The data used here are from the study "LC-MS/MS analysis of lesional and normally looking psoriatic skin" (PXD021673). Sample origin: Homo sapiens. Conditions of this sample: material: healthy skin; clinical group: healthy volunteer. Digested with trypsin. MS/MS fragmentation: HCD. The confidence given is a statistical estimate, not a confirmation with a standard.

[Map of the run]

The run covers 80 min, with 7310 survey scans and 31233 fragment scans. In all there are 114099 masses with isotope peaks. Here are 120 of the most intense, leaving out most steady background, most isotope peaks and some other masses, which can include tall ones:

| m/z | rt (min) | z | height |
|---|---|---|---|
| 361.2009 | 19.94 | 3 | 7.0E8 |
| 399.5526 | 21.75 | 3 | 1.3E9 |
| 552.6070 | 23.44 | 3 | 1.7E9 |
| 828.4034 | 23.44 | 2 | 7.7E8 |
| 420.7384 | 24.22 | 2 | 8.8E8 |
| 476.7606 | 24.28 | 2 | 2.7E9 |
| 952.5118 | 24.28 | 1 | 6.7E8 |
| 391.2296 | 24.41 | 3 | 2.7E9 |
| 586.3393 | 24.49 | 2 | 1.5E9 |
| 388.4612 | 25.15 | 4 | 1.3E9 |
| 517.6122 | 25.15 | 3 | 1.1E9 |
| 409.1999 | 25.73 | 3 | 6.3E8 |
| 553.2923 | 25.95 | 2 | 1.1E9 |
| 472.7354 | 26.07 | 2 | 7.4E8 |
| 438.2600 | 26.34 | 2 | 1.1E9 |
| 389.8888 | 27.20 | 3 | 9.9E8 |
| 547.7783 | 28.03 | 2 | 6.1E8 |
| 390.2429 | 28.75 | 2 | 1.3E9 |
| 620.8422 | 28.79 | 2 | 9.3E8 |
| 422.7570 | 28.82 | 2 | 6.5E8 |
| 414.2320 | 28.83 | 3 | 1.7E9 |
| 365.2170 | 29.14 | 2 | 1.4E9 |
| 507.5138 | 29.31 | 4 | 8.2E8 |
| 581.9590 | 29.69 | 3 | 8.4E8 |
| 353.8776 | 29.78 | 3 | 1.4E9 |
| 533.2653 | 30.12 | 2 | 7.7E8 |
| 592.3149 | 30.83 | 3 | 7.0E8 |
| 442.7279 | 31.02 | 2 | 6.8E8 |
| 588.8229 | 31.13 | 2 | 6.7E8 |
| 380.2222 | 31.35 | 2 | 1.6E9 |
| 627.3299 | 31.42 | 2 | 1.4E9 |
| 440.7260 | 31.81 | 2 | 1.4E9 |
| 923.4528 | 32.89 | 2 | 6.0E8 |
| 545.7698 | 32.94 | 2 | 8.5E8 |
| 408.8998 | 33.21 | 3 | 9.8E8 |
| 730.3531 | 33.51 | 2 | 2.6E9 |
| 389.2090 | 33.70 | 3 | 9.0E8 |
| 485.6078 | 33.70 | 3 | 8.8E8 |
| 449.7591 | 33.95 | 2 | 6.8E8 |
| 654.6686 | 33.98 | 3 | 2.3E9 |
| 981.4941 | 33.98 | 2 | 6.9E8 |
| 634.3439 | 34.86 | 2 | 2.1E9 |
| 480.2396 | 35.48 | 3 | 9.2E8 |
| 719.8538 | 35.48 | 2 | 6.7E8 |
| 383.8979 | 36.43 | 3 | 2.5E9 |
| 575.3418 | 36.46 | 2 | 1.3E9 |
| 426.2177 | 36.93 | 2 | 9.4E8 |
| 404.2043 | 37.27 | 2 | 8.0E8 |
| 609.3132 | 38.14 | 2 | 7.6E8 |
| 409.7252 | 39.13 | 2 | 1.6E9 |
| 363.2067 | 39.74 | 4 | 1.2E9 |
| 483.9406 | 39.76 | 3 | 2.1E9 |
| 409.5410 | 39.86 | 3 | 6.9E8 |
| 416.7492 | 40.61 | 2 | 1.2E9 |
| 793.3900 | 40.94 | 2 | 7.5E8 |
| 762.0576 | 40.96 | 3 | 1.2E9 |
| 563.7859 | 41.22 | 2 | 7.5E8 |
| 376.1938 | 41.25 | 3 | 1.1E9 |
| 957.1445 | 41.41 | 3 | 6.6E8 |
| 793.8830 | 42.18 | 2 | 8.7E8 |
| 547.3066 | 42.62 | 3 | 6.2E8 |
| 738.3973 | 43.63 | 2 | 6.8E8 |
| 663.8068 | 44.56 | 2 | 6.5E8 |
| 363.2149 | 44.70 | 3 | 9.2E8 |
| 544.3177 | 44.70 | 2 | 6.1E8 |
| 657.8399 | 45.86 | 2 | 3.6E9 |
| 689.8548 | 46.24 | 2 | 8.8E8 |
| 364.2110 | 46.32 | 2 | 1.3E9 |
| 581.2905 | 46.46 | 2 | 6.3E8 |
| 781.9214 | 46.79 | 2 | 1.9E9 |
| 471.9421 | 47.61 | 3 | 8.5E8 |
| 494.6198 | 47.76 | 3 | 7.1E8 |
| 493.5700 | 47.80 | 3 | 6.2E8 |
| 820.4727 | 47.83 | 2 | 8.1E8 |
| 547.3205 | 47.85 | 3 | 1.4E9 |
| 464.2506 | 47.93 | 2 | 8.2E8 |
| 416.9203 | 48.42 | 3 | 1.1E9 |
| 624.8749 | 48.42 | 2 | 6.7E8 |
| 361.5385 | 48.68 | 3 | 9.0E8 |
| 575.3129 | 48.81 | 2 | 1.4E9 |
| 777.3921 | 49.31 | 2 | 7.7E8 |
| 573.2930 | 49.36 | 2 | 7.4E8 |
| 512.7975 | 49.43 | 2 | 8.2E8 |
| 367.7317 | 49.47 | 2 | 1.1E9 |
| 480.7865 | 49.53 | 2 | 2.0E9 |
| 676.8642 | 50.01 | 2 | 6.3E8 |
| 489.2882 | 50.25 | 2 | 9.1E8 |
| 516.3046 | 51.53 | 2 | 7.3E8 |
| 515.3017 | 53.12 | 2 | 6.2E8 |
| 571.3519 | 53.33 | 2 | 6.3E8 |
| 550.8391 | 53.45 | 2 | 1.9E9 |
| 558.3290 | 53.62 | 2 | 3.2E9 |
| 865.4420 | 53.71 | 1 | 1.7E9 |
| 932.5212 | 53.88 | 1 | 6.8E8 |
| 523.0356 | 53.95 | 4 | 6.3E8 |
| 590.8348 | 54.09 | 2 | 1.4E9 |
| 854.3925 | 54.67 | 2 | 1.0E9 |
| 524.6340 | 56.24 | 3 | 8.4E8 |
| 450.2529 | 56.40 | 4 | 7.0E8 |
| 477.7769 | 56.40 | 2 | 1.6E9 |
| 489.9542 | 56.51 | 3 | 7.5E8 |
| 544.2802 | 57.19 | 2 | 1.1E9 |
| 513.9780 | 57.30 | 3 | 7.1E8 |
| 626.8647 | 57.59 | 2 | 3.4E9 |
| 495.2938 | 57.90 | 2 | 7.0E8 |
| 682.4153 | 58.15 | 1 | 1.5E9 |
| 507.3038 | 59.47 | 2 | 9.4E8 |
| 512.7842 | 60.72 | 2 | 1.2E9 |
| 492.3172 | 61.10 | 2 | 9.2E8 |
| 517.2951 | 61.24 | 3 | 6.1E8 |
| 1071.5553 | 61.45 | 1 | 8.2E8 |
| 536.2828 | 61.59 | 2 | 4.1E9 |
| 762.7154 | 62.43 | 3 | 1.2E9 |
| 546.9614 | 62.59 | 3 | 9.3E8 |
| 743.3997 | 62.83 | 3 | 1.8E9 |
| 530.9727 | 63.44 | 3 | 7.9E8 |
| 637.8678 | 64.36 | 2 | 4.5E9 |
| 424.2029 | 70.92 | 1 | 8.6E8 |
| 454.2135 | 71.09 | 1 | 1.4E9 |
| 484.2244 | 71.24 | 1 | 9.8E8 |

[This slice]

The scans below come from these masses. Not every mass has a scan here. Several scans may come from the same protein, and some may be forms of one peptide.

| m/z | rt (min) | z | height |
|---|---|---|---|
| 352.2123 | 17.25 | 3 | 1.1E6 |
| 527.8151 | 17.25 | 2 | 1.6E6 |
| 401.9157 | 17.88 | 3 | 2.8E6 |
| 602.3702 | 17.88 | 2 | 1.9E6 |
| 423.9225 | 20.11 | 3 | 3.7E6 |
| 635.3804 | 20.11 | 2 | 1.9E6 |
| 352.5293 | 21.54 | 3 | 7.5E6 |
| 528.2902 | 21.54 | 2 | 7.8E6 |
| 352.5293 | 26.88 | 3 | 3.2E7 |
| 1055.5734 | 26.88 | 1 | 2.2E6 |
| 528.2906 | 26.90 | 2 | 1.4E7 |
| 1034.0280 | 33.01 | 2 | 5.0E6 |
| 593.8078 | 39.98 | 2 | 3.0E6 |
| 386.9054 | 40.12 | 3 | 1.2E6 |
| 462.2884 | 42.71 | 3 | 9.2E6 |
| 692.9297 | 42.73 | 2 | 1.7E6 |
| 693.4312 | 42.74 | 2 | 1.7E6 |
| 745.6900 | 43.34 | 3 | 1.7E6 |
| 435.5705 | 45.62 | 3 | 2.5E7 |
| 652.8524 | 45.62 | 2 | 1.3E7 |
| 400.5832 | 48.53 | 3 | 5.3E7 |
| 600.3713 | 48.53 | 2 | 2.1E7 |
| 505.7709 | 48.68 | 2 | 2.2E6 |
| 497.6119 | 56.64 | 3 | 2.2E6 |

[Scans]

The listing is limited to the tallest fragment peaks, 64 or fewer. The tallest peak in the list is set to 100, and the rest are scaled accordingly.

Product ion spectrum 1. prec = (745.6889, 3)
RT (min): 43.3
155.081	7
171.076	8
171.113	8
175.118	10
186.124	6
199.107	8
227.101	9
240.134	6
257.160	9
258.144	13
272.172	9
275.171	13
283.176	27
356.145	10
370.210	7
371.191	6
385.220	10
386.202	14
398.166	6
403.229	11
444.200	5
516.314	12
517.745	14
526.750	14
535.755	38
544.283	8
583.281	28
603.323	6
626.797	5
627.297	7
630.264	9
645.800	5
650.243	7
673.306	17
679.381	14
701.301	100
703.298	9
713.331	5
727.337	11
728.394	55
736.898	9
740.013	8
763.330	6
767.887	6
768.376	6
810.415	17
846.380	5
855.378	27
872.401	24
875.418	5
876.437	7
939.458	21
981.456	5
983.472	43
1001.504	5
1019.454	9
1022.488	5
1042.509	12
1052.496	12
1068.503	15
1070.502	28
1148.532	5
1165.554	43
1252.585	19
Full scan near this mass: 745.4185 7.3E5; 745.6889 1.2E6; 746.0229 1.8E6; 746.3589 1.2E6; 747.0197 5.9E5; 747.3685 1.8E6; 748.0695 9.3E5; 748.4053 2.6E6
Best candidate: [Acetyl]-MNREGAPGKSPEEMYIQQK
Estimated probability: 99%
Source protein: Beta-catenin-interacting protein 1 (CTNNBIP1, Q9NSA3)
Marked peaks: 155.081 [int(PG)] | 186.124 [int(GK)] | 199.107 [int(PE-CO)] | 227.101 [int(PE)] | 257.160 [y2-H2O] | 258.144 [y2-NH3] | 275.171 [y2] | 283.176 [int(PGK)] | 356.145 [int(PEE)] | 370.210 [int(IQQ)] | 385.220 [y3-H2O] | 386.202 [y3-NH3] | 403.229 [y3] | 444.200 [b3] | 516.314 [y4] | 526.750 [b10-H2O²⁺] | 535.755 [b10²⁺] | 583.281 [y9²⁺] | 626.797 [y10²⁺] | 627.297 [y10²⁺ M+1] | 630.264 [b5] | 673.306 [a6] | 679.381 [y5] | 701.301 [b6] | 713.331 [b13²⁺] | 740.013 [precursor-NH3³⁺] | 763.330 [int(PEEMYI)] | 767.887 [y13²⁺] | 810.415 [y6] | 855.378 [b8] | 939.458 [y7] | 983.472 [b9] | 1042.509 [a10] | 1052.496 [b10-H2O] | 1068.503 [y8] | 1070.502 [b10] | 1148.532 [y9-NH3] | 1165.554 [y9] | 1252.585 [y10]

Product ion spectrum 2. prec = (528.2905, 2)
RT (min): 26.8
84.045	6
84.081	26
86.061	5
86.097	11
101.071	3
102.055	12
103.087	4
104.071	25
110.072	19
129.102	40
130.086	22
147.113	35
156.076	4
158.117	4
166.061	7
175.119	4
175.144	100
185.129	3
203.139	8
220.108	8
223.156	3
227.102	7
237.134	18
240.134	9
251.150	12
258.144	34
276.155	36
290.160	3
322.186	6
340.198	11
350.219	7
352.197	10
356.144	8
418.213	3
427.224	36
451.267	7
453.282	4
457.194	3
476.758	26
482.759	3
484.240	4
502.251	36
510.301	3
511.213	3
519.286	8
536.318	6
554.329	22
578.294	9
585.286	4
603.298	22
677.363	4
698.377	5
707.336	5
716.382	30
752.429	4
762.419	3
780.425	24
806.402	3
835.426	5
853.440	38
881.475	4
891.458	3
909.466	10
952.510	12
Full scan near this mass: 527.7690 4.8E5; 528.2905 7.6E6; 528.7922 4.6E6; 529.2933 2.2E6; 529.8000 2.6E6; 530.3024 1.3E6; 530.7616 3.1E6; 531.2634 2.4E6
Best candidate: LPKNTPEEK
Estimated probability: 98%
Source protein: Formimidoyltransferase-cyclodeaminase (FTCD, O95954)
Marked peaks: 84.045 [immonium E-H2O] | 84.081 [immonium K-NH3] | 86.097 [immonium L/I] | 102.055 [immonium E] | 129.102 [y1-H2O] | 130.086 [y1-NH3] | 147.113 [y1] | 258.144 [y2-H2O] | 276.155 [y2] | 340.198 [int(PKN)] | 356.144 [int(PEE)] | 453.282 [b4] | 457.194 [int(TPEE)] | 484.240 [y4-H2O] | 502.251 [y4] | 519.286 [precursor-H2O²⁺] | 536.318 [b5-H2O] | 554.329 [b5] | 585.286 [y5-H2O] | 603.298 [y5] | 752.429 [a7] | 762.419 [b7-H2O] | 780.425 [b7] | 881.475 [a8] | 891.458 [b8-H2O] | 909.466 [b8]

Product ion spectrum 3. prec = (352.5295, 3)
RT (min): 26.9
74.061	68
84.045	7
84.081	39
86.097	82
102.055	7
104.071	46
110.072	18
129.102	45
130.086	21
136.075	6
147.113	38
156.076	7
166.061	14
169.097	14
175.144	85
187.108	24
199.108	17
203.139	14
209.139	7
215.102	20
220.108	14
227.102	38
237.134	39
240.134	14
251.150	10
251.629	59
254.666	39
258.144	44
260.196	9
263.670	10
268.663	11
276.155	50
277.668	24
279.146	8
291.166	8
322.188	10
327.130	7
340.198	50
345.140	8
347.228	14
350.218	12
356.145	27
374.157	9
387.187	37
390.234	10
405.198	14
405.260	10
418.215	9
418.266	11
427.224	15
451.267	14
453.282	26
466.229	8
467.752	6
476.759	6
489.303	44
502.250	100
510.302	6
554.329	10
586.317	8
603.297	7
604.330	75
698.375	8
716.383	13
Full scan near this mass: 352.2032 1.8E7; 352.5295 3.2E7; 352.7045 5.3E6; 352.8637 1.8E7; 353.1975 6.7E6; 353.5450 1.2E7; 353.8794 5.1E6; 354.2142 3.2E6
Same neutral mass as scan 2, at another charge and at about the same time. Shared peaks include scan 2's b4, b5, y1, y2, y4 and y5.
Best candidate: LPKNTPEEK
Estimated probability: 99%
Source protein: Formimidoyltransferase-cyclodeaminase (FTCD, O95954)
Marked peaks: 74.061 [y1²⁺] | 84.045 [immonium E-H2O] | 84.081 [immonium K-NH3] | 86.097 [immonium L/I] | 102.055 [immonium E] | 129.102 [y1-H2O] | 130.086 [y1-NH3] | 147.113 [y1] | 251.629 [y4²⁺] | 258.144 [y2-H2O] | 268.663 [b5-H2O²⁺] | 276.155 [y2] | 277.668 [b5²⁺] | 340.198 [int(PKN)] | 356.145 [int(PEE)] | 387.187 [y3-H2O] | 405.198 [y3] | 453.282 [b4] | 502.250 [y4] | 554.329 [b5] | 603.297 [y5]

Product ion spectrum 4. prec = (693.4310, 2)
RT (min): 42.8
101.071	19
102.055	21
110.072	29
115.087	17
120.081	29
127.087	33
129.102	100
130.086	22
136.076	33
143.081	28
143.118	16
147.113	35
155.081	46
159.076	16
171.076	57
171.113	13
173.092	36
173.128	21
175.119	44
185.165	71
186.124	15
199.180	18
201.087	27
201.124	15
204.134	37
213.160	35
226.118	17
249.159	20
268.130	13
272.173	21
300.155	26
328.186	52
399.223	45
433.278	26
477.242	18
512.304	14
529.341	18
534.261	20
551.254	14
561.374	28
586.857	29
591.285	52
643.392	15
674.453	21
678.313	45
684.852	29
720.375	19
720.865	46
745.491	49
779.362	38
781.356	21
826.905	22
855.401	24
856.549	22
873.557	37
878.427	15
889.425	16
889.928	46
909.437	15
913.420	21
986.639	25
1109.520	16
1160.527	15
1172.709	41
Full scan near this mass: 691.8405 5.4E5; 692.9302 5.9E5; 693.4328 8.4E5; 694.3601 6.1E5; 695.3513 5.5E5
Best candidate: VLDALQAIKTKGK as its M+1 isotope
Estimated probability: 99%
Source protein: Carbonic anhydrase 1 (CA1, P00915)
Marked peaks: 101.071 [immonium Q] | 129.102 [y1-H2O] | 130.086 [y1-NH3] | 147.113 [y1] | 185.165 [a2] | 186.124 [y2-H2O] | 204.134 [y2] | 213.160 [b2] | 300.155 [int(LDA)] | 328.186 [b3] | 399.223 [b4] | 433.278 [y4] | 512.304 [b5] | 529.341 [y10²⁺] | 561.374 [y5] | 586.857 [y11²⁺] | 643.392 [y12²⁺] | 674.453 [y6] | 745.491 [y7] | 873.557 [y8] | 986.639 [y9] | 1172.709 [y11]

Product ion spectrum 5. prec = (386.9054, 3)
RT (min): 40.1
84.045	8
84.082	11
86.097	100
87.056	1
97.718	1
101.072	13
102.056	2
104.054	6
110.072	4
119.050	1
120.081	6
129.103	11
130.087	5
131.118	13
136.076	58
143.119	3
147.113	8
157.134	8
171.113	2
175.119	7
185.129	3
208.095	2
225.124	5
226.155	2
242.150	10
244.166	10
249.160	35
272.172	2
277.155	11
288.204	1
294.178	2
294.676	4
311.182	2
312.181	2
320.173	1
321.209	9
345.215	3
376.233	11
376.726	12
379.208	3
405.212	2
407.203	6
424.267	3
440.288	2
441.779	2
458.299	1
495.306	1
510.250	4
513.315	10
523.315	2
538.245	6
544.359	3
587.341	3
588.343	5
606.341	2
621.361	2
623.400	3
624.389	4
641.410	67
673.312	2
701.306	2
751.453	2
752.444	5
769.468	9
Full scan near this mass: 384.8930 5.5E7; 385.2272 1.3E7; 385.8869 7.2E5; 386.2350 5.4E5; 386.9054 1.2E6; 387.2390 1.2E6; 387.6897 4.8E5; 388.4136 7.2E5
Best candidate: IYLQPGRLAK
Estimated probability: 99%
Source protein: Inter-alpha-trypsin inhibitor heavy chain H2 (ITIH2, P19823)
Marked peaks: 84.045 [immonium Q-NH3] | 84.082 [immonium K-NH3] | 86.097 [immonium L/I] | 101.072 [immonium Q] | 129.103 [y1-H2O] | 130.087 [y1-NH3] | 136.076 [immonium Y] | 147.113 [y1] | 157.134 [int(LA-CO)] | 185.129 [int(LA)] | 242.150 [int(LQ)] | 249.160 [a2] | 277.155 [b2] | 311.182 [int(PGR)] | 321.209 [y6²⁺] | 376.726 [y7-NH3²⁺] | 405.212 [int(YLQ)] | 424.267 [int(PGRL)] | 441.779 [y8²⁺] | 495.306 [int(PGRLA)] | 523.315 [y9²⁺] | 544.359 [y5] | 624.389 [y6-NH3] | 641.410 [y6] | 752.444 [y7-NH3] | 769.468 [y7]

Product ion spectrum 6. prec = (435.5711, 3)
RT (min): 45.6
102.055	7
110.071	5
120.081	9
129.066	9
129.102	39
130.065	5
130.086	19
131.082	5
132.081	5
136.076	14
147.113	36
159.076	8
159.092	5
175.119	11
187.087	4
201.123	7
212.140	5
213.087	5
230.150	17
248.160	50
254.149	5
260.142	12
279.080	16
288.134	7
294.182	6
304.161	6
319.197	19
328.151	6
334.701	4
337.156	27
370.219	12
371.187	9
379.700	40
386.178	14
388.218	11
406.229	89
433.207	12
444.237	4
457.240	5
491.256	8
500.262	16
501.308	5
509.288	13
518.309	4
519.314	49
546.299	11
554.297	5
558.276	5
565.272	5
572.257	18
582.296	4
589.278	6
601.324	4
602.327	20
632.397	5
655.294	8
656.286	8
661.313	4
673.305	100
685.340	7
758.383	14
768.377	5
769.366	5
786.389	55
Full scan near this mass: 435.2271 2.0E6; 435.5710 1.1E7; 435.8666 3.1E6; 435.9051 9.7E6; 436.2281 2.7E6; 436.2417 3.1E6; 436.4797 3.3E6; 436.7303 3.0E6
Best candidate: TWRNDLISATK
Estimated probability: 99%
Source protein: Inter-alpha-trypsin inhibitor heavy chain H2 (ITIH2, P19823)
Marked peaks: 129.102 [y1-H2O] | 130.086 [y1-NH3] | 131.082 [int(SA-CO)] | 147.113 [y1] | 159.076 [int(SA)] | 159.092 [immonium W] | 201.123 [int(IS)] | 230.150 [y2-H2O] | 248.160 [y2] | 260.142 [a2] | 288.134 [b2] | 319.197 [y3] | 328.151 [b5-H2O²⁺] | 337.156 [b5²⁺] | 386.178 [int(RND)] | 388.218 [y4-H2O] | 406.229 [y4] | 444.237 [b3] | 501.308 [y5-H2O] | 509.288 [y9²⁺] | 519.314 [y5] | 558.276 [b4] | 572.257 [int(WRND)] | 602.327 [y10²⁺] | 632.397 [y6] | 655.294 [b5-H2O] | 673.305 [b5] | 768.377 [b6-H2O] | 769.366 [b6-NH3] | 786.389 [b6]

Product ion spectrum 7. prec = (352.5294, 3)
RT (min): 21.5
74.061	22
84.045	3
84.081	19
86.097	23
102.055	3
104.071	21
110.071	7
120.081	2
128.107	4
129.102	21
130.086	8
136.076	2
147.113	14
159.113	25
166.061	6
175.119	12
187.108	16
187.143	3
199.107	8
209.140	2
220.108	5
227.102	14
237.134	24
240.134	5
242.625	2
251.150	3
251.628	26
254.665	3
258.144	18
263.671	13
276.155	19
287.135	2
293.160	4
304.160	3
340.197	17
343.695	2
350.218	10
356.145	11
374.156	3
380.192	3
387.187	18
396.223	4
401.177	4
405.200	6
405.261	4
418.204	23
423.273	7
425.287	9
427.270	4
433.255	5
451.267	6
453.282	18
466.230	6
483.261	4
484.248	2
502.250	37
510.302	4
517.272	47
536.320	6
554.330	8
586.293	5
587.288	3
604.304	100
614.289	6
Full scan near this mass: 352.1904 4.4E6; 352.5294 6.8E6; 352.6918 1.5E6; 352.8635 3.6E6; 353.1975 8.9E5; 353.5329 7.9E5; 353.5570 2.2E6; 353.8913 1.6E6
Same neutral mass as scan 2, in a different charge state, but 5 min earlier. The peaks in common include scan 2's b4, b5, y1, y2 and y4.
Best candidate: LPKNTPEEK
Estimated probability: 99%
Source protein: Formimidoyltransferase-cyclodeaminase (FTCD, O95954)
Marked peaks: 74.061 [y1²⁺] | 84.045 [immonium E-H2O] | 84.081 [immonium K-NH3] | 86.097 [immonium L/I] | 102.055 [immonium E] | 129.102 [y1-H2O] | 130.086 [y1-NH3] | 147.113 [y1] | 242.625 [y4-H2O²⁺] | 251.628 [y4²⁺] | 258.144 [y2-H2O] | 276.155 [y2] | 340.197 [int(PKN)] | 356.145 [int(PEE)] | 387.187 [y3-H2O] | 405.200 [y3] | 425.287 [a4] | 453.282 [b4] | 502.250 [y4] | 536.320 [b5-H2O] | 554.330 [b5]

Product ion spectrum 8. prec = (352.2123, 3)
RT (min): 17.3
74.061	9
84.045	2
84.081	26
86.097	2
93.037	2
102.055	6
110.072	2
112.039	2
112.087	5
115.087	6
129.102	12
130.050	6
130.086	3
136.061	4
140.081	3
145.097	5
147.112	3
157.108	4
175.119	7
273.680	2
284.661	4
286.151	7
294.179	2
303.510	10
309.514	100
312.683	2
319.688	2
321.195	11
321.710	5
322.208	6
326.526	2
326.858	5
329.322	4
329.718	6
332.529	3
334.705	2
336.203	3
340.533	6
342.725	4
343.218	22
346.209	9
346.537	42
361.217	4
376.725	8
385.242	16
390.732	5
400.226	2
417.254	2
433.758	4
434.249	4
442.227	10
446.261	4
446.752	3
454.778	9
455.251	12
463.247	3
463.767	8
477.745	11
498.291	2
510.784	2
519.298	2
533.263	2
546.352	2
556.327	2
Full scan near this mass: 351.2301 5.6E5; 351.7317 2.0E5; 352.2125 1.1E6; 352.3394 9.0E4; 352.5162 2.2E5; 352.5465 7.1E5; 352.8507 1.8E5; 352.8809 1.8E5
Best candidate: [Acetyl]-SRPVRNRK
Estimated probability: 85%
Source protein: Nuclear ubiquitous casein and cyclin-dependent kinase substrate 1 (NUCKS1, Q9H1E3)
Marked peaks: 74.061 [y1²⁺] | 84.081 [immonium K-NH3] | 102.055 [a1] | 112.087 [immonium R-NH3] | 129.102 [y1-H2O] | 130.050 [b1] | 130.086 [y1-NH3] | 147.112 [y1] | 286.151 [b2] | 319.688 [b5²⁺] | 346.209 [precursor-H2O³⁺] | 346.537 [precursor-NH3³⁺] | 376.725 [y6-NH3²⁺] | 385.242 [y6²⁺] | 400.226 [y3-NH3] | 417.254 [y3] | 454.778 [y7-NH3²⁺] | 556.327 [y4-NH3]

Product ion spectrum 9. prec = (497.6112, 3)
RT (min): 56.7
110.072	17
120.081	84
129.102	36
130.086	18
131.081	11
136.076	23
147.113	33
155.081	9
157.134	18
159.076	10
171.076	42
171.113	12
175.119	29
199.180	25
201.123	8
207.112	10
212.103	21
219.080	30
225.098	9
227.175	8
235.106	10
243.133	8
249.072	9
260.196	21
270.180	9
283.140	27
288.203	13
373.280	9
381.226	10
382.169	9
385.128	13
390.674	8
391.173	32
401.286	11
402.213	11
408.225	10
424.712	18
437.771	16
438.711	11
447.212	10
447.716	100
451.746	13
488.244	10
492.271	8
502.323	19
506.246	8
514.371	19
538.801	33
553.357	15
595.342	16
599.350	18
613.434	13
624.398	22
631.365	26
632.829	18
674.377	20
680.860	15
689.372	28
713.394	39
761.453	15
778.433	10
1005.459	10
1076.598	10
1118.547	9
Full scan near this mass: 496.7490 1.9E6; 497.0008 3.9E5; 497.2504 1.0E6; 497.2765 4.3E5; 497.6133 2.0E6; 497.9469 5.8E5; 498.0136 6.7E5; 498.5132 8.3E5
Best candidate: IIRSENFEELLK
Estimated probability: 99%
Source protein: Cellular retinoic acid-binding protein 2 (CRABP2, P29373)
Marked peaks: 120.081 [immonium F] | 129.102 [y1-H2O] | 130.086 [y1-NH3] | 147.113 [y1] | 199.180 [a2] | 227.175 [b2] | 260.196 [y2] | 373.280 [y3] | 502.323 [y4] | 599.350 [b5] | 631.365 [y5] | 632.829 [y10²⁺] | 680.860 [y11-NH3²⁺] | 689.372 [y11²⁺] | 713.394 [b6] | 778.433 [y6] | 1118.547 [b9]

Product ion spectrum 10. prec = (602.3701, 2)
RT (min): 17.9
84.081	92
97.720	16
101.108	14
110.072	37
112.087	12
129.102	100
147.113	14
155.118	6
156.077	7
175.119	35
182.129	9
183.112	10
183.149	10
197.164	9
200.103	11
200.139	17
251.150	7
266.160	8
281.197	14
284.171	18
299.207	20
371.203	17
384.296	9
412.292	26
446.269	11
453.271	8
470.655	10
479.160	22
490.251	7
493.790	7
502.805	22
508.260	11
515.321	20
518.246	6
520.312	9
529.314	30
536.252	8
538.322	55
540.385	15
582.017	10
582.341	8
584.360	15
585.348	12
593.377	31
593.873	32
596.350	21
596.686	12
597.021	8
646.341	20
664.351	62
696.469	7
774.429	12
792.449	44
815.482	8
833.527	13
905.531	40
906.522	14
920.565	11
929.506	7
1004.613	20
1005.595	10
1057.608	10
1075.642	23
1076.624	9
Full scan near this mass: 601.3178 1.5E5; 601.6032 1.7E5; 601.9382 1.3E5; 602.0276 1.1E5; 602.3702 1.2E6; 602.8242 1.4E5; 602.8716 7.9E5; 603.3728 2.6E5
Best candidate: KAVLKGVHSHK
Estimated probability: 99%
Source protein: Large ribosomal subunit protein uL23 (RPL23A, P62750)
Marked peaks: 84.081 [immonium K-NH3] | 101.108 [a1] | 110.072 [immonium H] | 129.102 [y1-H2O] | 147.113 [y1] | 182.129 [b2-H2O] | 183.112 [b2-NH3] | 200.139 [b2] | 266.160 [y2-H2O] | 281.197 [b3-H2O] | 284.171 [y2] | 299.207 [b3] | 371.203 [y3] | 384.296 [a4] | 412.292 [b4] | 453.271 [y8²⁺] | 490.251 [y4-H2O] | 493.790 [y9-H2O²⁺] | 502.805 [y9²⁺] | 508.260 [y4] | 520.312 [b10-H2O²⁺] | 529.314 [b10²⁺] | 538.322 [y10²⁺] | 540.385 [b5] | 646.341 [y6-H2O] | 664.351 [y6] | 696.469 [b7] | 774.429 [y7-H2O] | 792.449 [y7] | 833.527 [b8] | 905.531 [y8] | 920.565 [b9] | 1004.613 [y9] | 1057.608 [b10] | 1075.642 [y10]

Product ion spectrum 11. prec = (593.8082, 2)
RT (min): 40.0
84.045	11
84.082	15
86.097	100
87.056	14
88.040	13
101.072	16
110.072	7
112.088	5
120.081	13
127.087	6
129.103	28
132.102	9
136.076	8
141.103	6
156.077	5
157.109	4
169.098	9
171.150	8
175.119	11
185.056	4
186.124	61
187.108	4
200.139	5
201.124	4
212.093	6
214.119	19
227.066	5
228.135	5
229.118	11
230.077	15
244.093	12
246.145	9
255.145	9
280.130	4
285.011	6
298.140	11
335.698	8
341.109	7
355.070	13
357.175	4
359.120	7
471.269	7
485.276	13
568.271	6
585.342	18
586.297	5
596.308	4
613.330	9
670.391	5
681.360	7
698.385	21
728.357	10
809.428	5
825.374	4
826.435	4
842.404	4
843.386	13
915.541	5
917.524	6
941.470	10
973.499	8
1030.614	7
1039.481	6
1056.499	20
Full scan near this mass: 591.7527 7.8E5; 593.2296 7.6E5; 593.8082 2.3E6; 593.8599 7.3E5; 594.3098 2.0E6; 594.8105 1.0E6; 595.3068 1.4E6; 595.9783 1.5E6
Best candidate: NVKENIQDNI
Estimated probability: 99%
Source protein: Inter-alpha-trypsin inhibitor heavy chain H2 (ITIH2, P19823)
Marked peaks: 84.045 [immonium E-H2O] | 84.082 [immonium K-NH3] | 86.097 [immonium L/I] | 87.056 [a1] | 88.040 [immonium D] | 101.072 [immonium Q] | 132.102 [y1] | 186.124 [a2] | 214.119 [b2] | 228.135 [y2-H2O] | 229.118 [y2-NH3] | 246.145 [y2] | 357.175 [int(ENI)] | 485.276 [int(KENI)] | 568.271 [b5-NH3] | 670.391 [a6] | 681.360 [b6-NH3] | 698.385 [b6] | 941.470 [b8] | 973.499 [y8]

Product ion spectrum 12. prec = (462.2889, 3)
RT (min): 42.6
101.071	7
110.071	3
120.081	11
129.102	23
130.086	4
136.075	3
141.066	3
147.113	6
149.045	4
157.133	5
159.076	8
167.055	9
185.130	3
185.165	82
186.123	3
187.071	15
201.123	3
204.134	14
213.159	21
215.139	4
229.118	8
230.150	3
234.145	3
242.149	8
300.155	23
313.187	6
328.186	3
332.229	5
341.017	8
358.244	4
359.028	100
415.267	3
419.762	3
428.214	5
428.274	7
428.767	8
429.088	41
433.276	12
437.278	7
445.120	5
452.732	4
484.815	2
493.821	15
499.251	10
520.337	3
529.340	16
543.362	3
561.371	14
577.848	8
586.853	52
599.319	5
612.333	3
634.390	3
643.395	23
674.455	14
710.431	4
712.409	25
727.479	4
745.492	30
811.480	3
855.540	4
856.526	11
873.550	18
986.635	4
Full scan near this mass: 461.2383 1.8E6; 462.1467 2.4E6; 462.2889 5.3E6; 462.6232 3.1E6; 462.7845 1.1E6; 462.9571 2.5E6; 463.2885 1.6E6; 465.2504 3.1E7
Best candidate: VLDALQAIKTKGK
Estimated probability: 99%
Source protein: Carbonic anhydrase 1 (CA1, P00915)
Marked peaks: 101.071 [immonium Q] | 129.102 [y1-H2O] | 130.086 [y1-NH3] | 147.113 [y1] | 159.076 [int(DA-CO)] | 185.165 [a2] | 186.123 [y2-H2O] | 187.071 [int(DA)] | 201.123 [int(LD-CO)] | 204.134 [y2] | 213.159 [b2] | 229.118 [int(LD)] | 230.150 [int(KT)] | 242.149 [int(LQ)] | 300.155 [int(LDA)] | 313.187 [int(ALQ)] | 328.186 [b3] | 332.229 [y3] | 358.244 [int(KTK)] | 415.267 [y4-H2O] | 428.214 [int(DALQ)] | 428.274 [y8-H2O²⁺] | 428.767 [y8-NH3²⁺] | 433.276 [y4] | 437.278 [y8²⁺] | 484.815 [y9-H2O²⁺] | 493.821 [y9²⁺] | 520.337 [y10-H2O²⁺] | 529.340 [y10²⁺] | 543.362 [y5-H2O] | 561.371 [y5] | 577.848 [y11-H2O²⁺] | 586.853 [y11²⁺] | 634.390 [y12-H2O²⁺] | 643.395 [y12²⁺] | 674.455 [y6] | 727.479 [y7-H2O] | 745.492 [y7] | 855.540 [y8-H2O] | 856.526 [y8-NH3] | 873.550 [y8] | 986.635 [y9]

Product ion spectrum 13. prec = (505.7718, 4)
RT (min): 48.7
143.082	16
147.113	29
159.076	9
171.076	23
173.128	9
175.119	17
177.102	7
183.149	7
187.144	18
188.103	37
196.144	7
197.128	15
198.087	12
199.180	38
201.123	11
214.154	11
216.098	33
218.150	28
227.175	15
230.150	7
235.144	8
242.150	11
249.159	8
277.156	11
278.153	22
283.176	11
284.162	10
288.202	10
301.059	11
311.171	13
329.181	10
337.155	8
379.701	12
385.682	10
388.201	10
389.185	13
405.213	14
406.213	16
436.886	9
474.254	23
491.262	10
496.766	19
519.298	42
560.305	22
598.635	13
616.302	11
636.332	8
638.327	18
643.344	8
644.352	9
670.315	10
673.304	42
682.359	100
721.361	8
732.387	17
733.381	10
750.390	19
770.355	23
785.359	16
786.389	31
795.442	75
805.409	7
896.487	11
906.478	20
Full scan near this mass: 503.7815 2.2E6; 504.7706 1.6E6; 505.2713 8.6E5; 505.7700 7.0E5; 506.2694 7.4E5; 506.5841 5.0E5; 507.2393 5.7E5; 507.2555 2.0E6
Best candidate: TWRNDLISATKTQVADAK as its M+2 isotope
Estimated probability: 80%
Source protein: Inter-alpha-trypsin inhibitor heavy chain H2 (ITIH2, P19823), if the peptide is right
Marked peaks: 147.113 [y1] | 201.123 [y2-NH3] | 218.150 [y2] | 337.155 [b5²⁺] | 560.305 [y11²⁺] | 673.304 [b5] | 732.387 [y7] | 786.389 [b6]

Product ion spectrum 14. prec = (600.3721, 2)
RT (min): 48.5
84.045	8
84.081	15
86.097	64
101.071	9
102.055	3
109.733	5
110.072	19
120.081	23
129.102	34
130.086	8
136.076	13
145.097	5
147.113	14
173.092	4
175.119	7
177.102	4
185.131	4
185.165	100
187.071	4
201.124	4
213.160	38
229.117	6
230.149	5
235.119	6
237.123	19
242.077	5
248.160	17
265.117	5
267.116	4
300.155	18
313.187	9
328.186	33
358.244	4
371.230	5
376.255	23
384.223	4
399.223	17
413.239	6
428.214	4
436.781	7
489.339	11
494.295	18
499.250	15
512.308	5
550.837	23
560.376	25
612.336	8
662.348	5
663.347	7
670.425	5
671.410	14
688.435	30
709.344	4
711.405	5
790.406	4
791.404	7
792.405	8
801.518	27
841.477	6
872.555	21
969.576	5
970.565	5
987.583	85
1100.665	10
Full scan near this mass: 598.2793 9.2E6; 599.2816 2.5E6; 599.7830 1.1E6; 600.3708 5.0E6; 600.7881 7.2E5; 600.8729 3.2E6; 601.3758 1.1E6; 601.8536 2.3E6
Relative to scan 12, this peptide measures about 185.12 Da lighter. Recurring here: scan 12's b2, b3 and y1. Moved by the same mass: that scan's y4 to 248.160 (y2 here), y5 to 376.255 (y3 here), y6 to 489.339 (y4 here), y7 to 560.376 (y5 here), y8 to 688.435 (y6 here).
Best candidate: VLDALQAIKTK
Estimated probability: 99%
Source protein: Carbonic anhydrase 1 (CA1, P00915)
Marked peaks: 84.045 [immonium Q-NH3] | 84.081 [immonium K-NH3] | 86.097 [immonium L/I] | 101.071 [immonium Q] | 129.102 [y1-H2O] | 130.086 [y1-NH3] | 147.113 [y1] | 185.165 [a2] | 187.071 [int(DA)] | 201.124 [int(LD-CO)] | 213.160 [b2] | 229.117 [int(LD)] | 230.149 [y2-H2O] | 248.160 [y2] | 300.155 [int(LDA)] | 313.187 [int(ALQ)] | 328.186 [b3] | 358.244 [y3-H2O] | 371.230 [a4] | 376.255 [y3] | 384.223 [int(ALQA)] | 399.223 [b4] | 413.239 [int(LDAL)] | 428.214 [int(DALQ)] | 436.781 [y8²⁺] | 489.339 [y4] | 494.295 [y9²⁺] | 512.308 [b5] | 550.837 [y10²⁺] | 560.376 [y5] | 670.425 [y6-H2O] | 671.410 [y6-NH3] | 688.435 [y6] | 711.405 [b7] | 801.518 [y7] | 872.555 [y8] | 969.576 [y9-H2O] | 970.565 [y9-NH3] | 987.583 [y9] | 1100.665 [y10]

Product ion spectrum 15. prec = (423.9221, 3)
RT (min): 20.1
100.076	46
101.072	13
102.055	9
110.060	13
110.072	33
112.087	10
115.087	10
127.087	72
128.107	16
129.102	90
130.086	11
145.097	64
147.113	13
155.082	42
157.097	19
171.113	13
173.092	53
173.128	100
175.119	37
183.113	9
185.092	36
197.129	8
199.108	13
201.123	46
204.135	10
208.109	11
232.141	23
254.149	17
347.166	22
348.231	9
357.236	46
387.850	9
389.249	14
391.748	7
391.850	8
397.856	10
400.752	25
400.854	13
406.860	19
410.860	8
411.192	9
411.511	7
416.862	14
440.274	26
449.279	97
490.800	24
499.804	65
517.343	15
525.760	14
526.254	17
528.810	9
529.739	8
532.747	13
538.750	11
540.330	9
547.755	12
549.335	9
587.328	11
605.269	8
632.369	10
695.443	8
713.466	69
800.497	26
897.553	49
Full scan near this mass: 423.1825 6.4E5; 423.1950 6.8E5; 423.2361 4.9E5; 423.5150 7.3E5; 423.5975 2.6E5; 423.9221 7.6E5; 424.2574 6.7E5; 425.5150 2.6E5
Best candidate: ATVTPSPVKGKGK
Estimated probability: 99%
Source protein: Nuclear ubiquitous casein and cyclin-dependent kinase substrate 1 (NUCKS1, Q9H1E3)
Marked peaks: 129.102 [y1-H2O] | 130.086 [y1-NH3] | 145.097 [a2] | 147.113 [y1] | 155.082 [b2-H2O] | 157.097 [int(PS-CO)] | 171.113 [int(TP-CO)] | 173.092 [b2] | 173.128 [int(TV-CO)] | 183.113 [int(TV-H2O)] | 185.092 [int(PS)] | 197.129 [int(PV)] | 199.108 [int(TP)] | 201.123 [int(TV)] | 204.135 [y2] | 254.149 [b3-H2O] | 357.236 [y7²⁺] | 389.249 [y4] | 391.748 [y8-H2O²⁺] | 400.752 [y8²⁺] | 440.274 [y9-H2O²⁺] | 449.279 [y9²⁺] | 490.800 [y10-H2O²⁺] | 499.804 [y10²⁺] | 517.343 [y5] | 540.330 [y11-H2O²⁺] | 549.335 [y11²⁺] | 713.466 [y7] | 800.497 [y8] | 897.553 [y9]

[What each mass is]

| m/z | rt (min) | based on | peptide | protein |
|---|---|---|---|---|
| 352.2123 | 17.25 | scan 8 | [Acetyl]-SRPVRNRK | NUCKS1 |
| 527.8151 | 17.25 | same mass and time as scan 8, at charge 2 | [Acetyl]-SRPVRNRK | NUCKS1 |
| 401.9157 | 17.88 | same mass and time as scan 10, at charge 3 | KAVLKGVHSHK | RPL23A |
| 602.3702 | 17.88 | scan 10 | KAVLKGVHSHK | RPL23A |
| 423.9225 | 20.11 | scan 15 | ATVTPSPVKGKGK | NUCKS1 |
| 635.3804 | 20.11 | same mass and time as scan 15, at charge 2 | ATVTPSPVKGKGK | NUCKS1 |
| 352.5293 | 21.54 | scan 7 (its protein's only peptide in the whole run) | LPKNTPEEK | FTCD (rests on one peptide) |
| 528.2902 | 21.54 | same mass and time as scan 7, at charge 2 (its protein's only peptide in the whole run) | LPKNTPEEK | FTCD (rests on one peptide) |
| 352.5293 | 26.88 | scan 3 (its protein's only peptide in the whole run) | LPKNTPEEK | FTCD (rests on one peptide) |
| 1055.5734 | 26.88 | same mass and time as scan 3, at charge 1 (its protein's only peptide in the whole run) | LPKNTPEEK | FTCD (rests on one peptide) |
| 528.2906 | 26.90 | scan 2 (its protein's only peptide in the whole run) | LPKNTPEEK | FTCD (rests on one peptide) |
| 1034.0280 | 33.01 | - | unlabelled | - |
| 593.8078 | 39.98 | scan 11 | NVKENIQDNI | ITIH2 |
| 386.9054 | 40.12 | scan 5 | IYLQPGRLAK | ITIH2 |
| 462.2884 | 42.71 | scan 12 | VLDALQAIKTKGK | CA1 |
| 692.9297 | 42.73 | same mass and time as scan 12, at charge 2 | VLDALQAIKTKGK | CA1 |
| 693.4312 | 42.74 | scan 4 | VLDALQAIKTKGK as its M+1 isotope | CA1 |
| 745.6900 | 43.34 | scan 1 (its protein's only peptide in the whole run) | [Acetyl]-MNREGAPGKSPEEMYIQQK | CTNNBIP1 (rests on one peptide) |
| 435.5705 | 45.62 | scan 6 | TWRNDLISATK | ITIH2 |
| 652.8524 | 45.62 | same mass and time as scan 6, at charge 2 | TWRNDLISATK | ITIH2 |
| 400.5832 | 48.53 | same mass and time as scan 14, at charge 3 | VLDALQAIKTK | CA1 |
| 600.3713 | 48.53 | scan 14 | VLDALQAIKTK | CA1 |
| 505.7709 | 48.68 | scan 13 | TWRNDLISATKTQVADAK as its M+2 isotope (uncertain) | ITIH2, if the peptide is right |
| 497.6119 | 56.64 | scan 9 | IIRSENFEELLK | CRABP2 |

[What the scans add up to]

- Scans 4, 12 and 14: 2 peptides of Carbonic anhydrase 1 (CA1, P00915). These scans cover residues 161-173 of its 261 residues.
- Scans 5, 6 and 11: 3 peptides of Inter-alpha-trypsin inhibitor heavy chain H2 (ITIH2, P19823). These scans cover residues 198-207, 357-367 and 437-446 of its 946 residues. Scan 13 may belong here too.
- Scans 8 and 15: 2 peptides of Nuclear ubiquitous casein and cyclin-dependent kinase substrate 1 (NUCKS1, Q9H1E3). These scans cover residues 2-9 and 176-188 of its 243 residues.